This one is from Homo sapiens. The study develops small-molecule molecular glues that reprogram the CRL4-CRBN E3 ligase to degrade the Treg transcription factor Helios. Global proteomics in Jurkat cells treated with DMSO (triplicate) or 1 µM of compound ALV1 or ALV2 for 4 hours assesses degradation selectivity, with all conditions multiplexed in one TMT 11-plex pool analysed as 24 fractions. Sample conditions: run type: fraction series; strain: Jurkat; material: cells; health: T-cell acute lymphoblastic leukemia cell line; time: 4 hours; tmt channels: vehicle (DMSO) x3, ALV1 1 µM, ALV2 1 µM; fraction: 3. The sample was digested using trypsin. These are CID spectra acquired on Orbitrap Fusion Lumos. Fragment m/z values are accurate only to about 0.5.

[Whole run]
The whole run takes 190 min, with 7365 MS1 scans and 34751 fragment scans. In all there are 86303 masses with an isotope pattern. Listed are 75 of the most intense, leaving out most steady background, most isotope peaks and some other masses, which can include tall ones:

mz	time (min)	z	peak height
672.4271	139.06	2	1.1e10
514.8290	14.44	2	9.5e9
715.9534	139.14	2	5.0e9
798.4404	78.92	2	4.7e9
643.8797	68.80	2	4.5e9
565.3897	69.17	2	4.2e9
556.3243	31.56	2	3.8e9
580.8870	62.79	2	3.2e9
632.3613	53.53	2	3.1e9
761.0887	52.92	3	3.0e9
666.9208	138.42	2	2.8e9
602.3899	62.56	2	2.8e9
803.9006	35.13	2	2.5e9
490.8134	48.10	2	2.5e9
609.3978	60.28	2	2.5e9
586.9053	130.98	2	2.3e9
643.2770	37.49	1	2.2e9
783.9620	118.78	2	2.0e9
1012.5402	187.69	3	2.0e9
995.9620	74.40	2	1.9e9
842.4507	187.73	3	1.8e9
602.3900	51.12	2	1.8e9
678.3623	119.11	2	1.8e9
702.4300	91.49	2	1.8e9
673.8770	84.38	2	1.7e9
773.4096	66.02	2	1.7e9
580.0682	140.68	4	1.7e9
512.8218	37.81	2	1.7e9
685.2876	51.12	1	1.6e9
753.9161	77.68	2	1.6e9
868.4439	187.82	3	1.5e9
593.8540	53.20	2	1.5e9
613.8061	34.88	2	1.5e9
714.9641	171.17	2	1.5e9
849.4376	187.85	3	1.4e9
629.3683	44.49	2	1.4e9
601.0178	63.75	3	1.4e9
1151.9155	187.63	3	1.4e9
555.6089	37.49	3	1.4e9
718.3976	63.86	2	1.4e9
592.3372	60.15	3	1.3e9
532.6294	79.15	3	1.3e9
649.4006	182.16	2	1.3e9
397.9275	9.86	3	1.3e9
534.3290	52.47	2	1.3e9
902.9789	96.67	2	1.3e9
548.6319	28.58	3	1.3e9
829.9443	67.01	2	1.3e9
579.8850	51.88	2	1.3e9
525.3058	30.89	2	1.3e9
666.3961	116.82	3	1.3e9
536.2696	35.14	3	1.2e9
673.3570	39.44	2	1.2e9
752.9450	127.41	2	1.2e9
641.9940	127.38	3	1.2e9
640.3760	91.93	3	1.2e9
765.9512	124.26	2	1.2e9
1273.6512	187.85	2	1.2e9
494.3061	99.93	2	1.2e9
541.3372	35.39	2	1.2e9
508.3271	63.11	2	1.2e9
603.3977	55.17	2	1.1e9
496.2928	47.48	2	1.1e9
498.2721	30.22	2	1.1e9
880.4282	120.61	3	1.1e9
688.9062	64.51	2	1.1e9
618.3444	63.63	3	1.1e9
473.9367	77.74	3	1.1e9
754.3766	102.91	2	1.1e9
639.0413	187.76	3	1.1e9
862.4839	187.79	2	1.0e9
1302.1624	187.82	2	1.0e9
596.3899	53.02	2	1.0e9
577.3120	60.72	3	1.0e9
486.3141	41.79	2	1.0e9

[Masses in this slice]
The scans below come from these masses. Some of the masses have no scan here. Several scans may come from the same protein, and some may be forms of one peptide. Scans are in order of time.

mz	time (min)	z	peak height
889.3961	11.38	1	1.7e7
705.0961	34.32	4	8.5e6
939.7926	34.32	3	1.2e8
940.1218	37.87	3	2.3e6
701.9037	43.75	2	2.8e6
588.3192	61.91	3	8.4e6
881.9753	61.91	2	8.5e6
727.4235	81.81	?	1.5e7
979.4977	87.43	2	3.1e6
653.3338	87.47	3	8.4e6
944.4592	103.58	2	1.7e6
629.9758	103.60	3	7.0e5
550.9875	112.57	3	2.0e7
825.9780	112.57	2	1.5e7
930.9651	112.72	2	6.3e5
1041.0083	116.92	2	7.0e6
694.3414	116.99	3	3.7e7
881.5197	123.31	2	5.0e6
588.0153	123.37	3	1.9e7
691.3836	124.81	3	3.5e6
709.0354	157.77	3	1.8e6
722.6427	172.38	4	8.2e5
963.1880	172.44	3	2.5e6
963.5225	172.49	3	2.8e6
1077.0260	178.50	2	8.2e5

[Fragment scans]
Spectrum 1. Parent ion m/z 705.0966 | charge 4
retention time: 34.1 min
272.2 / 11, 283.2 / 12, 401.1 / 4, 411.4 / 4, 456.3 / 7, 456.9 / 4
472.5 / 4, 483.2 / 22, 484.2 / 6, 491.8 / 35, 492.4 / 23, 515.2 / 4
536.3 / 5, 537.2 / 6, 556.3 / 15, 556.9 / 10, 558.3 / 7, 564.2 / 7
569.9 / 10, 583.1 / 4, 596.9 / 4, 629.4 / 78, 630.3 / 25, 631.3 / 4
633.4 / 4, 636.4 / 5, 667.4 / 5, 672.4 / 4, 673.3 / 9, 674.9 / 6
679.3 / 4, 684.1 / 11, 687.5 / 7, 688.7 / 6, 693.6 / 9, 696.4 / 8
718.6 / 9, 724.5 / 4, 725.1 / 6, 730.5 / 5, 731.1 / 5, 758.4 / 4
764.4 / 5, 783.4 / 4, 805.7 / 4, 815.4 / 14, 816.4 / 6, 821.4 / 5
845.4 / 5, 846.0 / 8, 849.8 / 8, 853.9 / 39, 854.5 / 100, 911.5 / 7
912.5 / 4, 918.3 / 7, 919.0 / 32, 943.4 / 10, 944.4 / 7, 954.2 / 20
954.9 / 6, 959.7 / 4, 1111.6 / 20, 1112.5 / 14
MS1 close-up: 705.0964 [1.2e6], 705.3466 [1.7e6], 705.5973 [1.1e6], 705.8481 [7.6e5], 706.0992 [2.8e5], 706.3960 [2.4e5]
Best candidate: (+229.16)-AQEAPGQAEPPAAAEVQGAGNENEPR 99%
Ion assignments: {"272.2": "y2", "491.8": "b8^2+", "515.2": "y4", "536.3": "y10^2+", "556.3": "b9^2+", "558.3": "b3", "629.4": "b4", "630.3": "b4 13C", "724.5": "b13^2+", "758.4": "y6", "783.4": "b6", "815.4": "y7", "816.4": "y7 13C", "853.9": "y17^2+", "911.5": "b7", "912.5": "b7 13C", "943.4": "y9", "944.4": "y9 13C", "954.2": "y19^2+", "1111.6": "b9", "1112.5": "b9 13C"}

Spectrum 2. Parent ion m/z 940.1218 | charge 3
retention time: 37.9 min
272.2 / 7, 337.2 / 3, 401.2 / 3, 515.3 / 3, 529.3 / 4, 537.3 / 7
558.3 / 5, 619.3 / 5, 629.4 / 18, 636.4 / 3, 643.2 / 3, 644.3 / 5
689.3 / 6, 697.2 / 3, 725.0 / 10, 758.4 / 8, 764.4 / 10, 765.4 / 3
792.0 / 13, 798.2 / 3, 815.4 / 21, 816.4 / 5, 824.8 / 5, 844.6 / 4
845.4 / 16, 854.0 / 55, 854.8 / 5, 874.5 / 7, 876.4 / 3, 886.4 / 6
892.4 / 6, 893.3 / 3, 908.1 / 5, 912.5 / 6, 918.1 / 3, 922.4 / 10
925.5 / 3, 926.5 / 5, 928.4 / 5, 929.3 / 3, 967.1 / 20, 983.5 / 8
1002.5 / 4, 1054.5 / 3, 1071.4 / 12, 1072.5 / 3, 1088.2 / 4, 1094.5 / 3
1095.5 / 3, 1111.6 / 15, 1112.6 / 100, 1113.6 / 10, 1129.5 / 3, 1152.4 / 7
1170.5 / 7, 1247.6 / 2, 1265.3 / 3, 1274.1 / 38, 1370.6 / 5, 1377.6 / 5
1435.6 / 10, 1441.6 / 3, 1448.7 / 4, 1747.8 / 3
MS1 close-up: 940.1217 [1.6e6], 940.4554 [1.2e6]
Compared with scan 1, the neutral mass is about 0.99 Da heavier. Shared peaks include that scan's b3, b4, y2, y4, y6, y7 and y17^2+.
Best candidate: (+229.16)-AQEAPGQ(+0.98)AEPPAAAEVQGAGNENEPR 95%
Ion assignments: {"272.2": "y2", "401.2": "y3", "515.3": "y4", "558.3": "b3", "629.4": "b4", "644.3": "y5", "725.0": "b13^2+", "758.4": "y6", "815.4": "y7", "816.4": "y7 13C", "824.8": "b15^2+", "854.0": "y17^2+", "874.5": "b16^2+", "886.4": "y8", "912.5": "b7", "925.5": "y9-18", "926.5": "y9-17", "967.1": "b18^2+", "983.5": "b8", "1002.5": "b19^2+", "1054.5": "y10-17", "1071.4": "y10", "1072.5": "y10 13C", "1088.2": "b21^2+", "1094.5": "b9-18", "1112.6": "b9", "1113.6": "b9 13C", "1170.5": "y11", "1265.3": "b24-18^2+", "1274.1": "b24^2+", "1370.6": "y13", "1377.6": "b12", "1441.6": "y14", "1448.7": "b13", "1747.8": "b16"}

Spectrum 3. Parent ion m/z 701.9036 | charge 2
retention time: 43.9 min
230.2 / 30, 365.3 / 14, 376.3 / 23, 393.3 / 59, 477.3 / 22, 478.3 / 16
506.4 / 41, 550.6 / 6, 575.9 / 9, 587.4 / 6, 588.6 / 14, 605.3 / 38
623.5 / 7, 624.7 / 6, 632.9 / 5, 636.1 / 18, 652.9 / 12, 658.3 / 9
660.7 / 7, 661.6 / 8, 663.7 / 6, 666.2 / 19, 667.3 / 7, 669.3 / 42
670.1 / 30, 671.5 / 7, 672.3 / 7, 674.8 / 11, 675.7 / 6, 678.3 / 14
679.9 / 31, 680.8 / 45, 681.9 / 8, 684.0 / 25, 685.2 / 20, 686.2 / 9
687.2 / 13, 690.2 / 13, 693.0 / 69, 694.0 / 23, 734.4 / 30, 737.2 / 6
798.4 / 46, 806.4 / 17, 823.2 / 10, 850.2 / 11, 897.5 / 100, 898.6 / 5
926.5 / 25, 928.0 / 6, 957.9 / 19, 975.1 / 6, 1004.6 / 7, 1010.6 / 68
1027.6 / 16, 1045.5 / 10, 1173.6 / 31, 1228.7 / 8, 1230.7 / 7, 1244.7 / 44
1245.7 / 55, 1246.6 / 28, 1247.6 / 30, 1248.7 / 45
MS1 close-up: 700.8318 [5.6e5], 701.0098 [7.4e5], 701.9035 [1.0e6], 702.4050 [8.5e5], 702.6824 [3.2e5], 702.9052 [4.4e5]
Best candidate: (+229.16)-YIYEQTK(+229.16) 99%
Ion assignments: {"365.3": "a1", "376.3": "y1", "393.3": "b1", "477.3": "y2", "506.4": "b2", "587.4": "y3-18", "605.3": "y3", "669.3": "b3", "693.0": "parent-18^2+", "734.4": "y4", "798.4": "b4", "897.5": "y5", "926.5": "b5", "1010.6": "y6", "1027.6": "b6"}

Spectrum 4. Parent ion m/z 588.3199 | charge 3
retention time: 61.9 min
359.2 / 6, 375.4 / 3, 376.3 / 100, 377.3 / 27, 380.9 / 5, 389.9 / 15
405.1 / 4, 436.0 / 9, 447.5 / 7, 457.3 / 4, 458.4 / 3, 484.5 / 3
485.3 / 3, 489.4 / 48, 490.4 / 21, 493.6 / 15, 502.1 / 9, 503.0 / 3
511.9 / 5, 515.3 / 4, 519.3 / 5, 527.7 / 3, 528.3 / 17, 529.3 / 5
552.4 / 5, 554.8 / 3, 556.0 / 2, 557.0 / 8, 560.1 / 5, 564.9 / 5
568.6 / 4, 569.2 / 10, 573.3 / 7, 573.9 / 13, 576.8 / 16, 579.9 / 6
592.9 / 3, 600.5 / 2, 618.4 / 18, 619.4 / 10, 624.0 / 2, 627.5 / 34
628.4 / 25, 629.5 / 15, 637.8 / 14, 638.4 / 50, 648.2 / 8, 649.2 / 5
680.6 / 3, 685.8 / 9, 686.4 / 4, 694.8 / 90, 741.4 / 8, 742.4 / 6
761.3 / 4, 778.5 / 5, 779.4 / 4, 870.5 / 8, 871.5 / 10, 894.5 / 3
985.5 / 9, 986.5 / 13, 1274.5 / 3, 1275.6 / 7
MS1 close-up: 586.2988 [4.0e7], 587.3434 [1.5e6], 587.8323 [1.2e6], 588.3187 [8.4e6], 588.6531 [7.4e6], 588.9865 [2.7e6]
Best candidate: (+229.16)-NLAVNEDC(+57.02)ELK(+229.16) 99%
Ion assignments: {"376.3": "y1", "377.3": "y1 13C", "389.9": "y4^2+", "436.0": "b6^2+", "447.5": "y5^2+", "457.3": "b2", "489.4": "y2", "490.4": "y2 13C", "493.6": "b7^2+", "511.9": "y6^2+", "528.3": "b3", "529.3": "b3 13C", "569.2": "y7^2+", "573.3": "b8^2+", "618.4": "y3", "619.4": "y3 13C", "627.5": "b4", "637.8": "b9^2+", "694.8": "b10^2+", "741.4": "b5", "778.5": "y4", "870.5": "b6", "985.5": "b7", "1274.5": "b9"}

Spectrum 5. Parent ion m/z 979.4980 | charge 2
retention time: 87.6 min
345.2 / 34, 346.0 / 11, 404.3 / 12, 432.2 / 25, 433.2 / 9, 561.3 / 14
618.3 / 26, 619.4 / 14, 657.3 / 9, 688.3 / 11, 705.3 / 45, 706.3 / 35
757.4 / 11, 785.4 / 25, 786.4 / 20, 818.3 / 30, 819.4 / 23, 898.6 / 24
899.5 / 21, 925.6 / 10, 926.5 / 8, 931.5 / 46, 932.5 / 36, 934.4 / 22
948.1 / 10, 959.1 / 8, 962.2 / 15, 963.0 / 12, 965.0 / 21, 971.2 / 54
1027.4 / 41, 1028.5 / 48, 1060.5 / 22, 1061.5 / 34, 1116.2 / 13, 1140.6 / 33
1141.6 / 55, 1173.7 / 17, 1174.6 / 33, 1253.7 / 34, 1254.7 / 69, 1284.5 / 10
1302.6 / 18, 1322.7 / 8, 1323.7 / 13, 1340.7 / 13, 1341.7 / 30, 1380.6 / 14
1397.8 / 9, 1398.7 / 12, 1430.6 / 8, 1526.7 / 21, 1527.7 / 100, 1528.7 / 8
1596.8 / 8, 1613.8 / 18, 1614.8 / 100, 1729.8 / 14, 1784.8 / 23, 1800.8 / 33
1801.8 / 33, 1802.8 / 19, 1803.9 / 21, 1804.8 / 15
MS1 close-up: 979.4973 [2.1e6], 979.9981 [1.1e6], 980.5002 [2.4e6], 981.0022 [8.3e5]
Best candidate: (+229.16)-DSPQQLELLSGPC(+57.02)ER 99%
Ion assignments: {"345.2": "b1", "404.3": "a2", "432.2": "b2", "433.2": "b2 13C", "561.3": "y4", "618.3": "y5", "657.3": "b4", "688.3": "y6-17", "705.3": "y6", "757.4": "a5", "785.4": "b5", "818.3": "y7", "898.6": "b6", "931.5": "y8", "1027.4": "b7", "1060.5": "y9", "1140.6": "b8", "1173.7": "y10", "1253.7": "b9", "1284.5": "y11-17", "1322.7": "b10-18", "1323.7": "b10-17", "1340.7": "b10", "1380.6": "b11-17", "1397.8": "b11", "1526.7": "y13", "1596.8": "y14-17", "1613.8": "y14"}

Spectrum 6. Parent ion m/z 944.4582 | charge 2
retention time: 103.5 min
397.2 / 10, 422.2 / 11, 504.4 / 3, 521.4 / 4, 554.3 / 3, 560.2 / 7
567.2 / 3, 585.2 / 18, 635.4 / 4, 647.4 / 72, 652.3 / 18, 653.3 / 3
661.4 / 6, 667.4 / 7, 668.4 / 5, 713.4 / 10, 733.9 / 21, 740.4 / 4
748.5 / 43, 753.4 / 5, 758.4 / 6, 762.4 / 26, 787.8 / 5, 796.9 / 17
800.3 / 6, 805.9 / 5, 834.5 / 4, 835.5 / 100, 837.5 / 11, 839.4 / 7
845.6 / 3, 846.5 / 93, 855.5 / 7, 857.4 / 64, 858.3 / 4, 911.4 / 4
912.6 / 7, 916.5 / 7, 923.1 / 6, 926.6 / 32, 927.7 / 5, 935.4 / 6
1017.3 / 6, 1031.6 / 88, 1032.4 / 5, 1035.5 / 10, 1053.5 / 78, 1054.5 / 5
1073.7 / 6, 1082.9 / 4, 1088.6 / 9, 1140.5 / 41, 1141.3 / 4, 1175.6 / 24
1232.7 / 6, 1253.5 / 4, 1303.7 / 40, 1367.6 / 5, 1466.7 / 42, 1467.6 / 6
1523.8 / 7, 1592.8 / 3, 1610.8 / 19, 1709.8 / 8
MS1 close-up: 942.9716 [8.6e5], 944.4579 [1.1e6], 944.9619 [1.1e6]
Best candidate: (+229.16)-YQNLSPVGSGAYGSVC(+57.02) 99%
Ion assignments: {"422.2": "y4", "504.4": "b2-17", "521.4": "b2", "567.2": "y5-18", "585.2": "y5", "635.4": "b3", "713.4": "y7", "748.5": "b4", "800.3": "y8", "835.5": "b5", "839.4": "y9-18", "857.4": "y9", "858.3": "y9 13C", "935.4": "parent-18^2+", "1031.6": "b7", "1032.4": "b7 13C", "1035.5": "y11-18", "1053.5": "y11", "1054.5": "y11 13C", "1088.6": "b8", "1140.5": "y12", "1141.3": "y12 13C", "1175.6": "b9", "1232.7": "b10", "1253.5": "y13", "1303.7": "b11", "1367.6": "y14", "1466.7": "b12", "1467.6": "b12 13C", "1523.8": "b13", "1592.8": "b14-18", "1610.8": "b14", "1709.8": "b15"}

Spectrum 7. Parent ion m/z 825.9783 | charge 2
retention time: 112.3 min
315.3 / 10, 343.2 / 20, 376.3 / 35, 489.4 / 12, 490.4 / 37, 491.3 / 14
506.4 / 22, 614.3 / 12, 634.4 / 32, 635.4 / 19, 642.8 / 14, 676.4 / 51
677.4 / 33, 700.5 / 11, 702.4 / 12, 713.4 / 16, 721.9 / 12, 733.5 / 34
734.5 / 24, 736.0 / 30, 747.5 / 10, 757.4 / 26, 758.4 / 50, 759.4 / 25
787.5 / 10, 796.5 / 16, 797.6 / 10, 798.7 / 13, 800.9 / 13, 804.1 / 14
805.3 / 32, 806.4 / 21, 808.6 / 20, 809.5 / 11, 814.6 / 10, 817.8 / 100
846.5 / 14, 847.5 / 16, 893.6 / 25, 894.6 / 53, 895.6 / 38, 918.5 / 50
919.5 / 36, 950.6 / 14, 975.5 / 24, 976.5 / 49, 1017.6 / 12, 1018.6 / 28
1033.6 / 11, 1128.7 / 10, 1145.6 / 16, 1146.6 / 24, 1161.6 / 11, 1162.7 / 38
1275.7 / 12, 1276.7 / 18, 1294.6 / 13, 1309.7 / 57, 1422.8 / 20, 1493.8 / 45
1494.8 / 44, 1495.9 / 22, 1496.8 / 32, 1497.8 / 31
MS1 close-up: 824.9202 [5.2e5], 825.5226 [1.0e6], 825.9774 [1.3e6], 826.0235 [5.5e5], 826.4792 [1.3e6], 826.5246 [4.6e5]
Best candidate: (+229.16)-LYQVLEGENK(+229.16) 99%
Ion assignments: {"315.3": "a1", "343.2": "b1", "376.3": "y1", "490.4": "y2", "491.3": "y2 13C", "506.4": "b2", "634.4": "b3", "676.4": "y4", "733.5": "b4", "787.5": "y5-18", "805.3": "y5", "806.4": "y5 13C", "846.5": "b5", "918.5": "y6", "919.5": "y6 13C", "975.5": "b6", "1017.6": "y7", "1128.7": "y8-17", "1145.6": "y8", "1161.6": "b8", "1275.7": "b9"}

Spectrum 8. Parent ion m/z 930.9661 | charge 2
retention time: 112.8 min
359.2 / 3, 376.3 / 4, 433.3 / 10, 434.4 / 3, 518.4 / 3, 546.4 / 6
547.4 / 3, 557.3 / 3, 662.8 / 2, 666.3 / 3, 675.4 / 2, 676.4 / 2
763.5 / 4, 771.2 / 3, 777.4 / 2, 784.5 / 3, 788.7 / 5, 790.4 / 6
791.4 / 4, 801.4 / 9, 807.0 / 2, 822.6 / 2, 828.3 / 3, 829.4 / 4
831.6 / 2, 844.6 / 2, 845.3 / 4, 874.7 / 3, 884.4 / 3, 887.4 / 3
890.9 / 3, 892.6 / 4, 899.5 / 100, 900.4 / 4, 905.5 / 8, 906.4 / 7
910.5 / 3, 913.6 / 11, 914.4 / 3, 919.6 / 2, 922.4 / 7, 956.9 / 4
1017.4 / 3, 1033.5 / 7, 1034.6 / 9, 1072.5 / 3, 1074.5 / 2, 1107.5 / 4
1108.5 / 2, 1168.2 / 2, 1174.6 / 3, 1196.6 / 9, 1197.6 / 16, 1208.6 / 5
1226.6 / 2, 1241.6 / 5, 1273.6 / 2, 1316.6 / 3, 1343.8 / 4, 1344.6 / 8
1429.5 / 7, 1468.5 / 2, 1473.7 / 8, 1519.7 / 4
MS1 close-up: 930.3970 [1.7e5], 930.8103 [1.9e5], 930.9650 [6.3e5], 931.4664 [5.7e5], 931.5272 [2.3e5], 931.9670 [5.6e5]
Best candidate: FLQEFYQDDELGK(+229.16) 99%
Ion assignments: {"359.2": "y1-17", "376.3": "y1", "433.3": "y2", "434.4": "y2 13C", "518.4": "b4", "546.4": "y3", "547.4": "y3 13C", "675.4": "y4", "790.4": "y5", "801.4": "y11^2+", "828.3": "b6", "887.4": "y6-18", "905.5": "y6", "1033.5": "y7", "1196.6": "y8", "1343.8": "y9", "1468.5": "b12-17"}

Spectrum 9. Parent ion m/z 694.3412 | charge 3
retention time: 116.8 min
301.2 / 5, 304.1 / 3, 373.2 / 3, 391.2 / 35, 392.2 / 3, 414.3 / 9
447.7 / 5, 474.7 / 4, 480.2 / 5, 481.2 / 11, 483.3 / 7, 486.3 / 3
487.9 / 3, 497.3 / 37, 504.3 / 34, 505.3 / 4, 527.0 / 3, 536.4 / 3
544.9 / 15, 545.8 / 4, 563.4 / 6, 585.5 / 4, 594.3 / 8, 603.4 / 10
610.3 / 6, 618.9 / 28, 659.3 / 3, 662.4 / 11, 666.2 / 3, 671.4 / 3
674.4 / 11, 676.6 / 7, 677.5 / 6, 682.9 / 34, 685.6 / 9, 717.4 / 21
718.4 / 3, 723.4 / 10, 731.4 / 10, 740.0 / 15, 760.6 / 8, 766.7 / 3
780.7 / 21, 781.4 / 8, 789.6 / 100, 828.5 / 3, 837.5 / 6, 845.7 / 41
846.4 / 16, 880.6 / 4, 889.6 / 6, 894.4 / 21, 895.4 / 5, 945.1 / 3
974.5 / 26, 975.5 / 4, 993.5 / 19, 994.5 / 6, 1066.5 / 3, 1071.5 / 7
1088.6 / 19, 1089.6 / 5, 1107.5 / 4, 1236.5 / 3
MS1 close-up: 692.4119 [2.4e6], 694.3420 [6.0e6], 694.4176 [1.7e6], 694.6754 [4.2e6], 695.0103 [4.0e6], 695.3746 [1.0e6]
Best candidate: (+229.16)-WFC(+57.02)GNVNEQNVLSER 99%
Ion assignments: {"304.1": "y2", "373.2": "y3-18", "391.2": "y3", "392.2": "y3 13C", "414.3": "y7-18^2+", "486.3": "y4-18", "487.9": "y8^2+", "497.3": "b6^2+", "504.3": "y4", "505.3": "y4 13C", "544.9": "y9^2+", "563.4": "b2", "594.3": "y10^2+", "603.4": "y5", "618.9": "b8^2+", "682.9": "b9^2+", "717.4": "y6", "718.4": "y6 13C", "723.4": "b3", "740.0": "b10^2+", "780.7": "b11-18^2+", "789.6": "b11^2+", "845.7": "b12^2+ or y7", "889.6": "b13^2+", "894.4": "b5", "895.4": "b5 13C", "974.5": "y8", "993.5": "b6", "994.5": "b6 13C", "1071.5": "y9-17", "1088.6": "y9", "1107.5": "b7", "1236.5": "b8"}

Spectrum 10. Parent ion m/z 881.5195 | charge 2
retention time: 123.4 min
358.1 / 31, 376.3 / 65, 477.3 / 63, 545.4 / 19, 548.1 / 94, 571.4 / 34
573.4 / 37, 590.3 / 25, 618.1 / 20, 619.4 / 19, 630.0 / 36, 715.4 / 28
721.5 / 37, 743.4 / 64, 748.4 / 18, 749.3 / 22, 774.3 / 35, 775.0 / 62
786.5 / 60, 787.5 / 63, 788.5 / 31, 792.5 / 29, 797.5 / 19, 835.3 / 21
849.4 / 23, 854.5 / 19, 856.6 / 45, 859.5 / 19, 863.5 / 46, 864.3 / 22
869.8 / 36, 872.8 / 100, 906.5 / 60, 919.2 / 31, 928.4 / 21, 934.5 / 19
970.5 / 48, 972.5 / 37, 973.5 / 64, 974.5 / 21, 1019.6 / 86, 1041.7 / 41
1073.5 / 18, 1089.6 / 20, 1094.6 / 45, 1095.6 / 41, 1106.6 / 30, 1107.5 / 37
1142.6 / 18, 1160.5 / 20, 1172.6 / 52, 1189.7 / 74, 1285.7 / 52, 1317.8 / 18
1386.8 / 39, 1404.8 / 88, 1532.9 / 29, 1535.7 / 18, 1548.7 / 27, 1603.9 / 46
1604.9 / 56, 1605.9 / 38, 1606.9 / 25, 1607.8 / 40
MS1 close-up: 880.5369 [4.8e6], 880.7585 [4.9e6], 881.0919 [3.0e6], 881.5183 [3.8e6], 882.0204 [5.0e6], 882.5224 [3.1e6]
Best candidate: (+229.16)-QSQGILNAMITK(+229.16) 99%
Ion assignments: {"358.1": "b1", "376.3": "y1", "477.3": "y2", "545.4": "a3", "573.4": "b3", "590.3": "y3", "715.4": "a5", "721.5": "y4", "743.4": "b5", "792.5": "y5", "856.6": "b6", "872.8": "parent-18^2+", "906.5": "y6", "970.5": "b7", "1019.6": "y7", "1041.7": "b8", "1172.6": "b9", "1189.7": "y9", "1285.7": "b10", "1317.8": "y10", "1386.8": "b11", "1404.8": "y11"}

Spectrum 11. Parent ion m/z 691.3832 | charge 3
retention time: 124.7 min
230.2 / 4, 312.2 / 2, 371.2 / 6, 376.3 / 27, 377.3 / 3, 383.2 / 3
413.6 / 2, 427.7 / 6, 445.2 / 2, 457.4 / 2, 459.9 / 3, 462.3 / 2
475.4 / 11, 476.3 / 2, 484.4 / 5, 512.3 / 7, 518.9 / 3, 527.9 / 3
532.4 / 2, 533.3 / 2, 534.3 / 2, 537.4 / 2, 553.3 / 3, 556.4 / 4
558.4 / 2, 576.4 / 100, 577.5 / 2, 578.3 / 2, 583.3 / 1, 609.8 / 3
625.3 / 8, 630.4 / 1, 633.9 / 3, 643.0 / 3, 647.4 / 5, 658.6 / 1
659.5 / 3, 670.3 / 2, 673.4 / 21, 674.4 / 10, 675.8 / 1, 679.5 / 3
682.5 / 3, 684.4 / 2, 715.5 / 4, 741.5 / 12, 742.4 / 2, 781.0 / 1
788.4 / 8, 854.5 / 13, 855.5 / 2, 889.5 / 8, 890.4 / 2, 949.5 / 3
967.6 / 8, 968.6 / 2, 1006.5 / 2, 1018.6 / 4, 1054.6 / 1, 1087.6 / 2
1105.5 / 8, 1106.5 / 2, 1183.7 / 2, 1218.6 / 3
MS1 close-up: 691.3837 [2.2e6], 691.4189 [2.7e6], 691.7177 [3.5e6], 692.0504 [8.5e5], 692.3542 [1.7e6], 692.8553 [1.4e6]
Best candidate: (+229.16)-QVVQGLLSETYLEAHR 99%
Ion assignments: {"383.2": "y3", "512.3": "y4", "518.9": "b8-18^2+", "527.9": "b8^2+", "553.3": "y9^2+", "556.4": "b3", "609.8": "y10^2+", "625.3": "y5", "633.9": "b10-18^2+", "643.0": "b10^2+", "684.4": "b4", "715.5": "b11-18^2+", "741.5": "b5", "742.4": "b5 13C", "788.4": "y6", "854.5": "b6", "855.5": "b6 13C", "889.5": "y7", "890.4": "y7 13C", "967.6": "b7", "968.6": "b7 13C", "1018.6": "y8", "1054.6": "b8", "1105.5": "y9", "1106.5": "y9 13C", "1183.7": "b9", "1218.6": "y10"}

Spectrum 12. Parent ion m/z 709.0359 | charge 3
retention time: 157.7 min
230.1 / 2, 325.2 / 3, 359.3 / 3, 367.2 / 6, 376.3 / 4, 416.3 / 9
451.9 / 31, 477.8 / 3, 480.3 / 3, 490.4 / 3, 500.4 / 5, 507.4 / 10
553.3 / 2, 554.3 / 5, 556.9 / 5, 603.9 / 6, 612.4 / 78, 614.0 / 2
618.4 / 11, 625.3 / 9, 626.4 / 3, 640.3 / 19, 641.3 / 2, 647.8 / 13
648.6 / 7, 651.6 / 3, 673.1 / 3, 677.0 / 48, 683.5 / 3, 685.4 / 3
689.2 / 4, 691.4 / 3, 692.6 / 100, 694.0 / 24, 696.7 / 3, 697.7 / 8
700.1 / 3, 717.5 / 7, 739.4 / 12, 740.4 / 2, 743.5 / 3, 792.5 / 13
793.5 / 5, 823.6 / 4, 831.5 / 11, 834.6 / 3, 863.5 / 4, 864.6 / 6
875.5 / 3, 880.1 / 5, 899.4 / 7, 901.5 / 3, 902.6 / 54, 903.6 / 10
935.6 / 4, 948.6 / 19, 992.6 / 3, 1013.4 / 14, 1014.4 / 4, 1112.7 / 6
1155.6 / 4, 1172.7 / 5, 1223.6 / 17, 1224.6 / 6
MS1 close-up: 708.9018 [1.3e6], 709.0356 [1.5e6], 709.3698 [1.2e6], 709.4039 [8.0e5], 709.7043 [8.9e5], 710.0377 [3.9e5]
Best candidate: (+229.16)-IFQVNAPINC(+57.02)VC(+57.02)LHPN 99%
Ion assignments: {"230.1": "y2", "367.2": "y3", "416.3": "b5^2+", "451.9": "b6^2+", "480.3": "y4", "490.4": "b2", "507.4": "y8^2+", "556.9": "b8^2+", "612.4": "y10^2+", "614.0": "b9^2+", "618.4": "b3", "640.3": "y5", "641.3": "y5 13C", "647.8": "y11^2+", "694.0": "b10^2+", "717.5": "b4", "739.4": "y6", "740.4": "y6 13C", "743.5": "b11^2+", "823.6": "b12^2+", "831.5": "b5", "880.1": "b13^2+", "899.4": "y7", "902.6": "b6", "903.6": "b6 13C", "948.6": "b14^2+", "1013.4": "y8", "1014.4": "y8 13C", "1112.7": "b8", "1223.6": "y10", "1224.6": "y10 13C"}

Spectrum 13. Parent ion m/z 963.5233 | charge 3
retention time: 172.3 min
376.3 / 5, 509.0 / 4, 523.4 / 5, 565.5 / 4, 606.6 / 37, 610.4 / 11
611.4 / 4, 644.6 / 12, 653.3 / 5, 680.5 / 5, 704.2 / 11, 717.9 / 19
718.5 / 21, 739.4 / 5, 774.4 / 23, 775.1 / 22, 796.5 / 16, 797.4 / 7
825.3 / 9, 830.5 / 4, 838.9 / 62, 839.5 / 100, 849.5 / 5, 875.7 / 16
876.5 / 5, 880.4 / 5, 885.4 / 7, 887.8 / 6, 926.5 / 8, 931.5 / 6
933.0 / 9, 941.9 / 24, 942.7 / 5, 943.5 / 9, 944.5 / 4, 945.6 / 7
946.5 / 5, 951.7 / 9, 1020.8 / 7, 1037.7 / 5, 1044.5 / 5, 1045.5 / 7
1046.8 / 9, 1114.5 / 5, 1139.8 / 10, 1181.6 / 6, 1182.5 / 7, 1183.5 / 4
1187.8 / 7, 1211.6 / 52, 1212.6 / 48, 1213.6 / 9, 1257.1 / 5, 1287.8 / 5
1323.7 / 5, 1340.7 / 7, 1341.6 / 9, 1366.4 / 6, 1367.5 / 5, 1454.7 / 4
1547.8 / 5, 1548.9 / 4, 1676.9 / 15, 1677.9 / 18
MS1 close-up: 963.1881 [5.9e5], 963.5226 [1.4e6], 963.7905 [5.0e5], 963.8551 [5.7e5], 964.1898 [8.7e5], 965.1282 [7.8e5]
Best candidate: (+229.16)-GK(+229.16)EENLTGFLEPGNFGESFK(+229.16) isolated at M+1 95%
Ion assignments: {"376.3": "y1", "509.0": "b5^2+", "523.4": "y2", "565.5": "b6^2+", "606.6": "y9^2+", "610.4": "y3", "611.4": "y3 13C", "644.6": "b8^2+ or b2", "717.9": "b9^2+", "739.4": "y4", "774.4": "b10^2+", "796.5": "y5", "797.4": "y5 13C", "838.9": "b11^2+", "880.4": "y14^2+", "887.8": "b12^2+", "926.5": "y6-17", "943.5": "y6", "944.5": "y6 13C", "1037.7": "b15-18^2+", "1046.8": "b15^2+", "1114.5": "y8", "1139.8": "b17^2+", "1211.6": "y9", "1212.6": "y9 13C", "1287.8": "b8", "1323.7": "y10-17", "1340.7": "y10", "1547.8": "b10", "1548.9": "b10 13C", "1676.9": "b11", "1677.9": "b11 13C"}

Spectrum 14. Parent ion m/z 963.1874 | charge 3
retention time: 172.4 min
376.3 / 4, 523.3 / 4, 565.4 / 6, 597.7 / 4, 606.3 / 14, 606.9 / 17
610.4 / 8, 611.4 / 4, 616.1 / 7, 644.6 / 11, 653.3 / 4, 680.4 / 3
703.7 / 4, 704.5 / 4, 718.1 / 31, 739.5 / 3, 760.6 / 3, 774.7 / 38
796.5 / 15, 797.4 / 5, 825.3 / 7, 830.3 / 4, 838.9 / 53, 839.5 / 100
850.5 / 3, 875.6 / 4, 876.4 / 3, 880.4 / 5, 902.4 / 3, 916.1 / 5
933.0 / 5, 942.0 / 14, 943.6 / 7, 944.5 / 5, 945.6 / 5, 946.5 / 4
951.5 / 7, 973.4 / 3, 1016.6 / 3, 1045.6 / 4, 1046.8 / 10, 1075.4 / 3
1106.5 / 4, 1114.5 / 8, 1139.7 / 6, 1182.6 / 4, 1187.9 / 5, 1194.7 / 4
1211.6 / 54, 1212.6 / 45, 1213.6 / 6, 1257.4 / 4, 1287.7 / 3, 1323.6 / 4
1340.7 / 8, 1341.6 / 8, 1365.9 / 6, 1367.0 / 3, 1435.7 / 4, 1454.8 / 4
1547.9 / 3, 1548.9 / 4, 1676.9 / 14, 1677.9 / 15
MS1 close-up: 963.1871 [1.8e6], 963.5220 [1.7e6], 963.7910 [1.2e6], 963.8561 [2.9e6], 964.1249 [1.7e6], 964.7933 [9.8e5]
Best candidate: (+229.16)-GK(+229.16)EENLTGFLEPGNFGESFK(+229.16) 99%
Ion assignments: {"376.3": "y1", "523.3": "y2", "565.4": "b6^2+", "606.3": "y9^2+", "610.4": "y3", "611.4": "y3 13C", "644.6": "b8^2+ or b2", "718.1": "b9^2+", "739.5": "y4", "774.7": "b10^2+", "796.5": "y5", "797.4": "y5 13C", "838.9": "b11^2+", "902.4": "b4", "916.1": "b13^2+", "943.6": "y6", "944.5": "y6 13C", "1016.6": "b5", "1046.8": "b15^2+", "1114.5": "y8", "1139.7": "b17^2+", "1194.7": "y9-17", "1211.6": "y9", "1212.6": "y9 13C", "1287.7": "b8", "1323.6": "y10-17", "1340.7": "y10", "1547.9": "b10", "1676.9": "b11", "1677.9": "b11 13C"}

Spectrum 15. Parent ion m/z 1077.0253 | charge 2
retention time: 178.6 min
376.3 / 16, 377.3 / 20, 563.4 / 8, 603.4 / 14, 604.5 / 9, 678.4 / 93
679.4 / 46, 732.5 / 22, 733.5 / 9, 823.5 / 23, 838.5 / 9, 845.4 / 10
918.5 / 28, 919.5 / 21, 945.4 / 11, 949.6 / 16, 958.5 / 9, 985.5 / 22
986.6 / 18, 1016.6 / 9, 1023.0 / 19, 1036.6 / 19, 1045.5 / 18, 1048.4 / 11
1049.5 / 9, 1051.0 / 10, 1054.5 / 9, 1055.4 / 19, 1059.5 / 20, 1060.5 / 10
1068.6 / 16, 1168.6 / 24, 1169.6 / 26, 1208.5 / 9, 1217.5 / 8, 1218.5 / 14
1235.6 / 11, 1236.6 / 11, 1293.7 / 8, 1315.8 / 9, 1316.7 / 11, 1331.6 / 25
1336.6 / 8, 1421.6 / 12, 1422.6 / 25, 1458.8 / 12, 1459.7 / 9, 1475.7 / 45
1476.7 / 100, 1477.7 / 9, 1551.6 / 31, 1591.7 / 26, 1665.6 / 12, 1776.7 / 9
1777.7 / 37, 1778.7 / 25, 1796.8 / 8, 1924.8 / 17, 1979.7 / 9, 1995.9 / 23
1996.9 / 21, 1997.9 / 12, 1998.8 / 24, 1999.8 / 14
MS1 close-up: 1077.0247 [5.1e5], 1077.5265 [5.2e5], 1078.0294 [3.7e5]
Best candidate: (+229.16)-FWDC(+57.02)FSYGEENLK(+229.16) 99%
Ion assignments: {"376.3": "y1", "377.3": "b1", "563.4": "b2", "603.4": "y3", "678.4": "b3", "679.4": "b3 13C", "732.5": "y4", "733.5": "y4 13C", "838.5": "b4", "918.5": "y6", "919.5": "y6 13C", "985.5": "b5", "986.6": "b5 13C", "1054.5": "b6-18", "1168.6": "y8", "1217.5": "b7-18", "1235.6": "b7", "1315.8": "y9", "1421.6": "b9", "1475.7": "y10", "1776.7": "y12", "1777.7": "b12", "1778.7": "b12 13C"}

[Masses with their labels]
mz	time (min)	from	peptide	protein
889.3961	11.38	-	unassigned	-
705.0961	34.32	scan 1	(+229.16)-AQEAPGQAEPPAAAEVQGAGNENEPR	NHERF1
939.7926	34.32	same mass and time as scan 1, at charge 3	(+229.16)-AQEAPGQAEPPAAAEVQGAGNENEPR	NHERF1
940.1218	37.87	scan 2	(+229.16)-AQEAPGQ(+0.98)AEPPAAAEVQGAGNENEPR	NHERF1
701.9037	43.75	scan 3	(+229.16)-YIYEQTK(+229.16)	SMC4
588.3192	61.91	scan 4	(+229.16)-NLAVNEDC(+57.02)ELK(+229.16)	MAPK14 (or a close relative)
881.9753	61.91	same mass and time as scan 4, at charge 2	(+229.16)-NLAVNEDC(+57.02)ELK(+229.16)	MAPK14 (or a close relative)
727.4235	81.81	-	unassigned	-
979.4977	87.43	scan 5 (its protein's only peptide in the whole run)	(+229.16)-DSPQQLELLSGPC(+57.02)ER	IFNAR2 (rests on one peptide)
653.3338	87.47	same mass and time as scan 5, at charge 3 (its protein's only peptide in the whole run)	(+229.16)-DSPQQLELLSGPC(+57.02)ER	IFNAR2 (rests on one peptide)
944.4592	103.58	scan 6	(+229.16)-YQNLSPVGSGAYGSVC(+57.02)	MAPK14
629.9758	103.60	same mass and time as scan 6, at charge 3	(+229.16)-YQNLSPVGSGAYGSVC(+57.02)	MAPK14
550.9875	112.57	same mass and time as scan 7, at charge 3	(+229.16)-LYQVLEGENK(+229.16)	HAUS3
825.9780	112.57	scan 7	(+229.16)-LYQVLEGENK(+229.16)	HAUS3
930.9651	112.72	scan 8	FLQEFYQDDELGK(+229.16)	MCM7
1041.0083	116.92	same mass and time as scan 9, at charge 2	(+229.16)-WFC(+57.02)GNVNEQNVLSER	HAUS3
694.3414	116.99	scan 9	(+229.16)-WFC(+57.02)GNVNEQNVLSER	HAUS3
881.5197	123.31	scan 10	(+229.16)-QSQGILNAMITK(+229.16)	HAUS3
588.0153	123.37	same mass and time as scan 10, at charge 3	(+229.16)-QSQGILNAMITK(+229.16)	HAUS3
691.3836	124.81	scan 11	(+229.16)-QVVQGLLSETYLEAHR	MCM7
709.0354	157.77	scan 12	(+229.16)-IFQVNAPINC(+57.02)VC(+57.02)LHPN	MLST8
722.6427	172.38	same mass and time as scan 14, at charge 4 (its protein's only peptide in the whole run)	(+229.16)-GK(+229.16)EENLTGFLEPGNFGESFK(+229.16)	RBL2 (rests on one peptide)
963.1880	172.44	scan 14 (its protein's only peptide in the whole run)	(+229.16)-GK(+229.16)EENLTGFLEPGNFGESFK(+229.16)	RBL2 (rests on one peptide)
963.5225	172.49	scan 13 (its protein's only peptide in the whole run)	(+229.16)-GK(+229.16)EENLTGFLEPGNFGESFK(+229.16) isolated at M+1	RBL2 (rests on one peptide)
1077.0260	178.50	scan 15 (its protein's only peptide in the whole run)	(+229.16)-FWDC(+57.02)FSYGEENLK(+229.16)	TARBP1 (rests on one peptide)

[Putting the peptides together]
- Scans 4 and 6: 2 peptides of Mitogen-activated protein kinase 14 (MAPK14, Q16539). These scans cover residues 24-39 and 155-165 of its 360 residues. 1 of the peptides could also come from a close relative.
- Scans 7, 9 and 10: 3 peptides of HAUS augmin-like complex subunit 3 (HAUS3, Q68CZ6). These scans cover residues 42-56, 150-161 and 451-460 of its 603 residues.
- Scans 8 and 11: 2 peptides of DNA replication licensing factor MCM7 (MCM7, P33993). These scans cover residues 16-28 and 287-302 of its 719 residues.